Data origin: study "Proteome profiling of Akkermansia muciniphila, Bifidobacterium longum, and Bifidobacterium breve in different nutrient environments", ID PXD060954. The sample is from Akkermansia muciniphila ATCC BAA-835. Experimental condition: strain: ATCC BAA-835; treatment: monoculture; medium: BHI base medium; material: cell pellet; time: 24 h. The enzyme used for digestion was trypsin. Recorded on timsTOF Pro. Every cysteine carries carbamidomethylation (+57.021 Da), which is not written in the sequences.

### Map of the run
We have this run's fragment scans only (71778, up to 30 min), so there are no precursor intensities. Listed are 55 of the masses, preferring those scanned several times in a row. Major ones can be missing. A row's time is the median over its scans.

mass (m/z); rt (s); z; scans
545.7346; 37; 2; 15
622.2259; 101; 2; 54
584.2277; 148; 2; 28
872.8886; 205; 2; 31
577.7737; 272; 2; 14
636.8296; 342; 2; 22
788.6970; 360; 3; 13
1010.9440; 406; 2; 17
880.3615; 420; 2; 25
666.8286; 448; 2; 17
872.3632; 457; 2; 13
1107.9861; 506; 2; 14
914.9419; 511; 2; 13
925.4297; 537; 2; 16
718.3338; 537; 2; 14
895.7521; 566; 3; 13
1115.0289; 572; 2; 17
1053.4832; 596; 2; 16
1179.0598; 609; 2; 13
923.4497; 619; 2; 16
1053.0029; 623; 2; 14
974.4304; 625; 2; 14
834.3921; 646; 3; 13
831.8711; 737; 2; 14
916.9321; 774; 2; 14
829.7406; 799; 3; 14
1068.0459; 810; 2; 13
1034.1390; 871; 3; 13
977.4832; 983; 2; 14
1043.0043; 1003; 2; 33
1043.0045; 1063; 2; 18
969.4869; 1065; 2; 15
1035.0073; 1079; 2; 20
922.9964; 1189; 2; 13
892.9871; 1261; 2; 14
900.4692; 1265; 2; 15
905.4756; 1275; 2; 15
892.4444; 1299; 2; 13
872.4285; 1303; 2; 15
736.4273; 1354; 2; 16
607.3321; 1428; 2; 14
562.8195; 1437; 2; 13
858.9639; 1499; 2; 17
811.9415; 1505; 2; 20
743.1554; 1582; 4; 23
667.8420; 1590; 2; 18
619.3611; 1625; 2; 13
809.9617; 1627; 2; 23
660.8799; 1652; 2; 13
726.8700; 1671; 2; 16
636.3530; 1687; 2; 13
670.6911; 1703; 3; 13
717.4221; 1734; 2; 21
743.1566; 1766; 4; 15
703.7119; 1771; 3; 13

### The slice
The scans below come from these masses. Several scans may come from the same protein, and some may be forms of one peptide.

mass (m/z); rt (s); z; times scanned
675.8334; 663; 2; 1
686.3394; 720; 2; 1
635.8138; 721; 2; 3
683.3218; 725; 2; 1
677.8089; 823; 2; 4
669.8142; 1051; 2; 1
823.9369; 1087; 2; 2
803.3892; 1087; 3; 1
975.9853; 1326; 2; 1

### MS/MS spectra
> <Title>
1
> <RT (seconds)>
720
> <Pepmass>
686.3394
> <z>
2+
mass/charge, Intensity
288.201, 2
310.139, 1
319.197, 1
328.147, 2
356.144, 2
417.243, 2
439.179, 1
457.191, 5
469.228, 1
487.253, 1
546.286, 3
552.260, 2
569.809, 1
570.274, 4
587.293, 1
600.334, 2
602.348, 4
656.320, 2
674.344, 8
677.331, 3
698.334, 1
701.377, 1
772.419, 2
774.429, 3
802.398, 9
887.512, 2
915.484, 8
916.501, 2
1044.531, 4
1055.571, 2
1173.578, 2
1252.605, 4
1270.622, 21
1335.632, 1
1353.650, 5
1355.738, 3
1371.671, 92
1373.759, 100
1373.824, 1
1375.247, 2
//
What each peak is: 288.201 = y2 +LR, 417.243 = y3 +E, 546.286 = y4 +E, 674.344 = y5 +Q, 802.398 = y6 +Q, 915.484 = y7 +L, 1044.531 = y8 +E, 1173.578 = y9 +E, 587.293 = y9++, 1270.622 = y10 +P, 328.147 = b3 +TPE, 457.191 = b4 +E, 570.274 = b5 +L, 698.334 = b6 +Q, 1252.605 = y10-H2O, 310.139 = b3-H2O, 439.179 = b4-H2O, 552.260 = b5-H2O, 677.331 = parent-H2O++, 1371.671 = parent, 356.144 = internal PEE, 469.228 = internal PEEL
Candidate: TPEELQQEELR
Confidence in the match: 0.99
From: Protein-export membrane protein SecG (Amuc_0746, B2UQ47)

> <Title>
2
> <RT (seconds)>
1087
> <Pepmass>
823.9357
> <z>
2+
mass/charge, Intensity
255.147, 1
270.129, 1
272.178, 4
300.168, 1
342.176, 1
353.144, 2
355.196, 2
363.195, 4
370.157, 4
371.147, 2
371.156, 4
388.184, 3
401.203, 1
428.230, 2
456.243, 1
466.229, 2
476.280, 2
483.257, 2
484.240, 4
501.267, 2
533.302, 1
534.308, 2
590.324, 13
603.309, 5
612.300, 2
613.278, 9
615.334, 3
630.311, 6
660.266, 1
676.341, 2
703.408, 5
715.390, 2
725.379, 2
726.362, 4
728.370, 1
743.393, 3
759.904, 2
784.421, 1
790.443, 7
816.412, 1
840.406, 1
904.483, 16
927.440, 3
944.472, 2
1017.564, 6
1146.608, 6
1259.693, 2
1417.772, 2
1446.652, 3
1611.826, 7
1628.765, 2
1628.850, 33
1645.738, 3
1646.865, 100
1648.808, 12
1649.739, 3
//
What each peak is: 363.195 = y3 +STR, 476.280 = y4 +L, 533.302 = y5 +G, 590.324 = y6 +G, 703.408 = y7 +L, 790.443 = y8 +S, 904.483 = y9 +N, 1017.564 = y10 +I, 1146.608 = y11 +E, 1259.693 = y12 +L, 1417.772 = y14 +GT, 759.904 = y15++ +T, 388.184 = b4, 501.267 = b5 +L, 630.311 = b6 +E, 743.393 = b7 +I, 944.472 = b9 +NS, 371.156 = b4-NH3, 483.257 = b5-H2O, 484.240 = b5-NH3, 612.300 = b6-H2O, 613.278 = b6-NH3, 725.379 = b7-H2O, 726.362 = b7-NH3, 840.406 = b8-NH3, 927.440 = b9-NH3, 1646.865 = parent, 401.203 = internal GTLE
Candidate: QTGTLEINSLGGLSTR
Confidence in the match: 0.99
From: Proton-translocating NADH-quinone oxidoreductase, chain M (Amuc_1605, B2ULN8)

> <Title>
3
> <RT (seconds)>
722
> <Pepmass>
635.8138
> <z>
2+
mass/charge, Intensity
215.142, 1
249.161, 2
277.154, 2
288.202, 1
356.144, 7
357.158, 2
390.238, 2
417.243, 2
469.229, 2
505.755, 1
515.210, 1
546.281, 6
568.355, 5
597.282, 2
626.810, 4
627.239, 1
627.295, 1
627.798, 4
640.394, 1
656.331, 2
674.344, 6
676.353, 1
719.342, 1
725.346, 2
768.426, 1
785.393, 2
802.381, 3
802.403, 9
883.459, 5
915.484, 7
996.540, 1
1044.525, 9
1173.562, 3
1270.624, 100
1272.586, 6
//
Against scan 1, the neutral mass is about 101.05 Da lighter. The peaks in common include scan 1's y2, y3, y4, y5, y6, y7, y8 and y9. Moved by the same mass: that scan's b4 to 356.144 (b3 here), b5 to 469.229 (b4 here), b6 to 597.282 (b5 here).
What each peak is: 288.202 = y2 +LR, 417.243 = y3 +E, 546.281 = y4 +E, 674.344 = y5 +Q, 802.403 = y6 +Q, 915.484 = y7 +L, 1044.525 = y8 +E, 1173.562 = y9 +E, 356.144 = b3 +PEE, 469.229 = b4 +L, 597.282 = b5 +Q, 725.346 = b6 +Q, 656.331 = y5-H2O, 626.810 = parent-H2O++, 627.295 = parent-NH3++, 1270.624 = parent, 515.210 = internal QQEE
Candidate: PEELQQEELR
Confidence in the match: 0.99
From: Protein-export membrane protein SecG (Amuc_0746, B2UQ47)

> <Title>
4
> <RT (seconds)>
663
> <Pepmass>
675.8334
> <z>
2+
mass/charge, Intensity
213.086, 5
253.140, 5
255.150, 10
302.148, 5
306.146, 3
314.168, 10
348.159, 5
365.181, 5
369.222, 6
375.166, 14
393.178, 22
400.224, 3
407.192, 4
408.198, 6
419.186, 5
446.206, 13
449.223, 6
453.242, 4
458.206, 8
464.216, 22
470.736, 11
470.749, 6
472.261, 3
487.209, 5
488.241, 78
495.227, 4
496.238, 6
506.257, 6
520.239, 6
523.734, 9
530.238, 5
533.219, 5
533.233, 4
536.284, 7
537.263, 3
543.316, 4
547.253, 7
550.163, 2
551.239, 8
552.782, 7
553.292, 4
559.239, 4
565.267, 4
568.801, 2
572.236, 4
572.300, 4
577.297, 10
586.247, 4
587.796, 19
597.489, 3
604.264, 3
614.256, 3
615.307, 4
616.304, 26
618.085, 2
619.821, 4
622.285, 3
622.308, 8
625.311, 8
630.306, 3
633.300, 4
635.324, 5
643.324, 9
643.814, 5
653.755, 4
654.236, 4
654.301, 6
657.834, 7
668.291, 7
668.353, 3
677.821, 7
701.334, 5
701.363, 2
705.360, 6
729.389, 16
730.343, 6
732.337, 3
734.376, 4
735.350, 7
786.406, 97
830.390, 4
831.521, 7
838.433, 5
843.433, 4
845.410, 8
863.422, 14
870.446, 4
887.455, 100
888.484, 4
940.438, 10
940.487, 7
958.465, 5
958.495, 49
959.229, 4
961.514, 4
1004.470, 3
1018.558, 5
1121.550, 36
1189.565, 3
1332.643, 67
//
What each peak is: 488.241 = y4, 616.304 = y5 +Q, 729.389 = y6 +L, 786.406 = y7 +G, 887.455 = y8 +T, 958.495 = y9 +A, 1121.550 = y10 +Y, 393.178 = b4, 464.216 = b5 +A, 565.267 = b6 +T, 622.285 = b7 +G, 863.422 = b9 +LQ, 870.446 = y8-NH3, 940.487 = y9-H2O, 470.749 = y9-H2O++, 587.796 = y11-H2O++, 375.166 = b4-H2O, 446.206 = b5-H2O, 547.253 = b6-H2O, 604.264 = b7-H2O, 845.410 = b9-H2O, 365.181 = a4, 537.263 = a6, 306.146 = internal AYA, 407.192 = internal AYAT
Candidate: ASAYATGLQPSER
Confidence in the match: 0.99
From: Proton-translocating NADH-quinone oxidoreductase, chain M (Amuc_1605, B2ULN8)

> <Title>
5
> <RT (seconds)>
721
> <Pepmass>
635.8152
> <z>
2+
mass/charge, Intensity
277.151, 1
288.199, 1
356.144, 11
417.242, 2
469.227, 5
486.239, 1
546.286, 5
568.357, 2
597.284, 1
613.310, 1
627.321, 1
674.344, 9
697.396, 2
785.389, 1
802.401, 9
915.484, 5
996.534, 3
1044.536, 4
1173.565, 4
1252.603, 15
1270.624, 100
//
Same precursor as scan 3 and at about the same time. The peaks in common include that scan's y2, y3, y4, y5, y6, y7, y8 and y9.
What each peak is: 288.199 = y2 +LR, 417.242 = y3 +E, 546.286 = y4 +E, 674.344 = y5 +Q, 802.401 = y6 +Q, 915.484 = y7 +L, 1044.536 = y8 +E, 1173.565 = y9 +E, 356.144 = b3 +PEE, 469.227 = b4 +L, 597.284 = b5 +Q, 1270.624 = parent
Candidate: PEELQQEELR
Confidence in the match: 0.99
From: Protein-export membrane protein SecG (Amuc_0746, B2UQ47)

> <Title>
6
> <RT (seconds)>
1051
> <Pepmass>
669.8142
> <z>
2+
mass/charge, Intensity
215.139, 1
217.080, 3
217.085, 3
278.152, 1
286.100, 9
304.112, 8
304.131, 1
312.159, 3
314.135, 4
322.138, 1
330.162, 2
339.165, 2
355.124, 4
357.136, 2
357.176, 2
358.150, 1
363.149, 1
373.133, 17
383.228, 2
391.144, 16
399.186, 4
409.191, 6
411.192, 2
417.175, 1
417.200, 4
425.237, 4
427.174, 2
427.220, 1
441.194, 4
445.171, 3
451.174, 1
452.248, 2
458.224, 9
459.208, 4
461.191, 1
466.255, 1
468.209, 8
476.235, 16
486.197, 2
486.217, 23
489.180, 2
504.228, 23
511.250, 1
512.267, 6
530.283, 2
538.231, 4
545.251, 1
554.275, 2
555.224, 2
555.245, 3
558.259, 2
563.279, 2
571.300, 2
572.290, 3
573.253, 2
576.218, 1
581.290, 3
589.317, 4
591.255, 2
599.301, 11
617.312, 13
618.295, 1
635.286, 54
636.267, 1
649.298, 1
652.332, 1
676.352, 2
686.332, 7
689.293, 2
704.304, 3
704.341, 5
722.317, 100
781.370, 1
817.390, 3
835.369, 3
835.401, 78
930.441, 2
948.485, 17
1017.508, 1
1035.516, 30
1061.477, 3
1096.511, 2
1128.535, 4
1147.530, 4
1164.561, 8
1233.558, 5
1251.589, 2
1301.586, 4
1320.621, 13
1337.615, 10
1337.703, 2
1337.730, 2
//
What each peak is: 278.152 = y2 +MK, 409.191 = y3 +M, 538.231 = y4 +E, 635.286 = y5 +P, 722.317 = y6 +S, 835.401 = y7 +L, 948.485 = y8 +L, 1035.516 = y9 +S, 1164.561 = y10 +E, 1251.589 = y11 +S, 304.112 = b3 +SSE, 391.144 = b4 +S, 504.228 = b5 +L, 617.312 = b6 +L, 704.341 = b7 +S, 930.441 = b9 +PE, 1061.477 = b10 +M, 704.304 = y6-H2O, 817.390 = y7-H2O, 1017.508 = y9-H2O, 1147.530 = y10-NH3, 286.100 = b3-H2O, 373.133 = b4-H2O, 486.217 = b5-H2O, 599.301 = b6-H2O, 686.332 = b7-H2O, 363.149 = a4, 476.235 = a5, 589.317 = a6, 676.352 = a7, 217.080 = internal SE, 314.135 = internal SPE, 330.162 = internal ESL, 427.220 = internal LSPE, 445.171 = internal SPEM, 489.180 = internal PEMM
Candidate: SSESLLSPEMMK
Confidence in the match: 0.99
From: Protein-export membrane protein SecG (Amuc_0746, B2UQ47)

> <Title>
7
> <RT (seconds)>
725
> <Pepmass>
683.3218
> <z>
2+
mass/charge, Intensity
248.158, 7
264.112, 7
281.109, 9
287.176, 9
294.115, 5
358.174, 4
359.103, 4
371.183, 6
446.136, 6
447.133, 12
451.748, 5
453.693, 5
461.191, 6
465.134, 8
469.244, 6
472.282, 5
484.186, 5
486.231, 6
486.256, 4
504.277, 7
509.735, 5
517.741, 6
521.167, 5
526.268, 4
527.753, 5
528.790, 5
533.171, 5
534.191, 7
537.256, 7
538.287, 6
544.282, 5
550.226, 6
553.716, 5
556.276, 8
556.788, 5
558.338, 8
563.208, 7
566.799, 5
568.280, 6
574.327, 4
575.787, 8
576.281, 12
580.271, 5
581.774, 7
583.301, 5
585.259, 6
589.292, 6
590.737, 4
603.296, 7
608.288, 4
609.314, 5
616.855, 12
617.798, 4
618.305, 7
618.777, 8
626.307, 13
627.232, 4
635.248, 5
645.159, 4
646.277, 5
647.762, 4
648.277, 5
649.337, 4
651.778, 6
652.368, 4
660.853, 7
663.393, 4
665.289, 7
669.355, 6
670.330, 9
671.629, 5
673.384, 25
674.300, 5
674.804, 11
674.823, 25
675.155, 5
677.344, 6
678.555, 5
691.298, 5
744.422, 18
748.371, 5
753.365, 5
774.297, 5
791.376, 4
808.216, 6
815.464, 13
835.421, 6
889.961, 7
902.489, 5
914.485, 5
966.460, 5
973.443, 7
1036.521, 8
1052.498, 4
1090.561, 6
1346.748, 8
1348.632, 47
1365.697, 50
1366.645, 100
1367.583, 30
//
What each peak is: 673.384 = y6, 744.422 = y7 +A, 815.464 = y8 +A, 902.489 = y9 +S, 451.748 = y9++, 1090.561 = y11 +TS, 486.256 = y4-NH3, 359.103 = b3-H2O, 446.136 = b4-H2O, 774.297 = b8-H2O, 674.804 = parent-NH3++
Candidate: DCTSSAAVANELK
Confidence in the match: 0.90
From: Rhodanese domain-containing protein (Amuc_0192, B2UM87)

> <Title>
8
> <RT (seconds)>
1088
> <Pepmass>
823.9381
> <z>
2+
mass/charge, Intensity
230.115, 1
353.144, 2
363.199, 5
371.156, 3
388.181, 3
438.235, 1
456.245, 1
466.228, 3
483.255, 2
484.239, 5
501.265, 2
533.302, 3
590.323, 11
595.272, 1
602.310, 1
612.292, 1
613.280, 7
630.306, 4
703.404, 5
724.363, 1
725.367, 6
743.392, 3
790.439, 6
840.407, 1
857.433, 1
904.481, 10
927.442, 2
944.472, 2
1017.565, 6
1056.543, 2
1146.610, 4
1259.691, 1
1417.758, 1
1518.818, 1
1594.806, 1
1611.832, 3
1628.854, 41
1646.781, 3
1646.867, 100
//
Same precursor as scan 2 and at about the same time. Recurring here: scan 2's y6, y7, y8, y9, y10, y11, y12 and y14.
What each peak is: 363.199 = y3 +STR, 533.302 = y5 +GL, 590.323 = y6 +G, 703.404 = y7 +L, 790.439 = y8 +S, 904.481 = y9 +N, 1017.565 = y10 +I, 1146.610 = y11 +E, 1259.691 = y12 +L, 1417.758 = y14 +GT, 1518.818 = y15 +T, 230.115 = b2 +QT, 388.181 = b4 +GT, 501.265 = b5 +L, 630.306 = b6 +E, 743.392 = b7 +I, 857.433 = b8 +N, 944.472 = b9 +S, 371.156 = b4-NH3, 483.255 = b5-H2O, 484.239 = b5-NH3, 612.292 = b6-H2O, 613.280 = b6-NH3, 840.407 = b8-NH3, 927.442 = b9-NH3, 602.310 = a6, 1646.867 = parent
Candidate: QTGTLEINSLGGLSTR
Confidence in the match: 0.99
From: Proton-translocating NADH-quinone oxidoreductase, chain M (Amuc_1605, B2ULN8)

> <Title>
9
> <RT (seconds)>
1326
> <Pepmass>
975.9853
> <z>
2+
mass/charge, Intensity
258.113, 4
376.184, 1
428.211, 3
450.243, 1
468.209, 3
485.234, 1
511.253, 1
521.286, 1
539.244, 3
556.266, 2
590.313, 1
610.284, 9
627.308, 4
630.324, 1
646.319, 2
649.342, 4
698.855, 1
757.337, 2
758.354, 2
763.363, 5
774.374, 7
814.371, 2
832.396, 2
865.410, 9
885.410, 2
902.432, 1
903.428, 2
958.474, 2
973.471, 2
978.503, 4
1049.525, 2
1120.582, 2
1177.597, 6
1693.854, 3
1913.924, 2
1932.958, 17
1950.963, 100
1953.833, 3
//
What each peak is: 450.243 = y4, 521.286 = y5 +A, 649.342 = y6 +Q, 865.410 = y8 +TD, 978.503 = y9 +I, 1049.525 = y10 +A, 1120.582 = y11 +A, 1177.597 = y12 +G, 1693.854 = y18, 258.113 = b2 +QE, 428.211 = b4 +GL, 485.234 = b5 +G, 556.266 = b6 +A, 627.308 = b7 +A, 774.374 = b8 +F, 902.432 = b10 +GA, 973.471 = b11 +A, 903.428 = y19-NH3++, 468.209 = b5-NH3, 539.244 = b6-NH3, 610.284 = b7-NH3, 757.337 = b8-NH3, 814.371 = b9-NH3, 885.410 = b10-NH3, 1950.963 = parent
Candidate: QEGLGAAFGAAITDQAFGAR
Confidence in the match: 0.99
From: Protein-export membrane protein SecG (Amuc_0746, B2UQ47)

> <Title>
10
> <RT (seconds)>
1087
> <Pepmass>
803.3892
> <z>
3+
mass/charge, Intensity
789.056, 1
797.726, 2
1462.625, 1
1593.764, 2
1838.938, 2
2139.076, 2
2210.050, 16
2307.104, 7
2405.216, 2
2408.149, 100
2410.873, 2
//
What each peak is: 1838.938 = y16, 2210.050 = y19 +PCN, 2307.104 = y20 +P, 1462.625 = b13, 797.726 = parent-NH3+++, 2408.149 = parent
Candidate: TPPCNPETLEEGHVCLSQVLK
Confidence in the match: 0.60
From: Rhodanese domain-containing protein (Amuc_0192, B2UM87), if the peptide is right

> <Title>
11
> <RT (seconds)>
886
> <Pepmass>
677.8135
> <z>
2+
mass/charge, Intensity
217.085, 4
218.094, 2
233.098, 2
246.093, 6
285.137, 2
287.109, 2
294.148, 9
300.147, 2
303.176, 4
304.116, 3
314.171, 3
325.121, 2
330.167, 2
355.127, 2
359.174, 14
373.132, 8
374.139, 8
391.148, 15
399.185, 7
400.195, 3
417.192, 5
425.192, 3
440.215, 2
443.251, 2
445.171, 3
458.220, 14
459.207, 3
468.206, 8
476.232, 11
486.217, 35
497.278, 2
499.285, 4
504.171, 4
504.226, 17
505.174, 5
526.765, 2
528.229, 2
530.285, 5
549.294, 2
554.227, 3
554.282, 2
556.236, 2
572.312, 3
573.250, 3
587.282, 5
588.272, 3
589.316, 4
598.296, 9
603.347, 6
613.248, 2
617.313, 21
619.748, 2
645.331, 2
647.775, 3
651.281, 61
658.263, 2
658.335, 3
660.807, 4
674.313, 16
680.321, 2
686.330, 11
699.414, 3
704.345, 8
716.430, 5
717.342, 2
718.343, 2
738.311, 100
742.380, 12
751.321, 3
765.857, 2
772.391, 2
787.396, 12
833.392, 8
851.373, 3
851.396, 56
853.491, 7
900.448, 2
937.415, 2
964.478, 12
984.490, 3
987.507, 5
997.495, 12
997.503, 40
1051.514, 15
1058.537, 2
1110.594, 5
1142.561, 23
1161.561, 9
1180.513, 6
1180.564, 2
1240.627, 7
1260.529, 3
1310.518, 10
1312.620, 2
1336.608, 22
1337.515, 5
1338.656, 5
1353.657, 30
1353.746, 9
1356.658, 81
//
Against scan 6, this peptide measures about 16.00 Da heavier. The peaks in common include scan 6's b3, b4, b5, b6 and b7. Moved by the same mass: scan 6's y2 to 294.148, y3 to 425.192, y4 to 554.227, y5 to 651.281, y6 to 738.311.
What each peak is: 294.148 = y2 +M(+15.99)K, 425.192 = y3 +M, 554.227 = y4 +E, 651.281 = y5 +P, 738.311 = y6 +S, 851.396 = y7 +L, 964.478 = y8 +L, 1051.514 = y9 +S, 1180.564 = y10 +E, 304.116 = b3 +SSE, 391.148 = b4 +S, 504.226 = b5 +L, 617.313 = b6 +L, 704.345 = b7 +S, 587.282 = y5-CH4SO, 674.313 = y6-CH4SO, 787.396 = y7-CH4SO, 833.392 = y7-H2O, 417.192 = y7-H2O++, 373.132 = b4-H2O, 486.217 = b5-H2O, 686.330 = b7-H2O, 476.232 = a5, 589.316 = a6, 330.167 = internal ESL, 443.251 = internal ESLL, 445.171 = internal SPEM, 505.174 = internal PEMM(+15.99)
Candidate: SSESLLSPEMM(+15.99)K
Confidence in the match: 0.90
Also possible: SSESLLSPEM(+15.99)MK (0.05)
Localization is not certain.
From: Protein-export membrane protein SecG (Amuc_0746, B2UQ47)

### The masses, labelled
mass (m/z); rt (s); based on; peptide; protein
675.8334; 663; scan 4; ASAYATGLQPSER; Proton-translocating NADH-quinone oxidoreductase, chain M (B2ULN8)
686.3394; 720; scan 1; TPEELQQEELR; Protein-export membrane protein SecG (B2UQ47)
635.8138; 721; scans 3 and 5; PEELQQEELR; Protein-export membrane protein SecG (B2UQ47)
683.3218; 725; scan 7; DCTSSAAVANELK; Rhodanese domain-containing protein (B2UM87)
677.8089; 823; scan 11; SSESLLSPEMM(+15.99)K (site uncertain); Protein-export membrane protein SecG (B2UQ47)
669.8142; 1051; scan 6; SSESLLSPEMMK; Protein-export membrane protein SecG (B2UQ47)
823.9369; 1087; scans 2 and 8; QTGTLEINSLGGLSTR; Proton-translocating NADH-quinone oxidoreductase, chain M (B2ULN8)
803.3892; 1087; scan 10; TPPCNPETLEEGHVCLSQVLK (uncertain); Rhodanese domain-containing protein (B2UM87), if the peptide is right
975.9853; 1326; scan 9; QEGLGAAFGAAITDQAFGAR; Protein-export membrane protein SecG (B2UQ47)

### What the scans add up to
- Scans 1, 3, 5, 6, 9 and 11: 4 peptides of Protein-export membrane protein SecG (Amuc_0746, B2UQ47). These scans cover residues 38-57, 91-102 and 115-125 of its 159 residues.
- Scans 2, 4 and 8: 2 peptides of Proton-translocating NADH-quinone oxidoreductase, chain M (Amuc_1605, B2ULN8). These scans cover residues 344-359 and 437-449 of its 474 residues.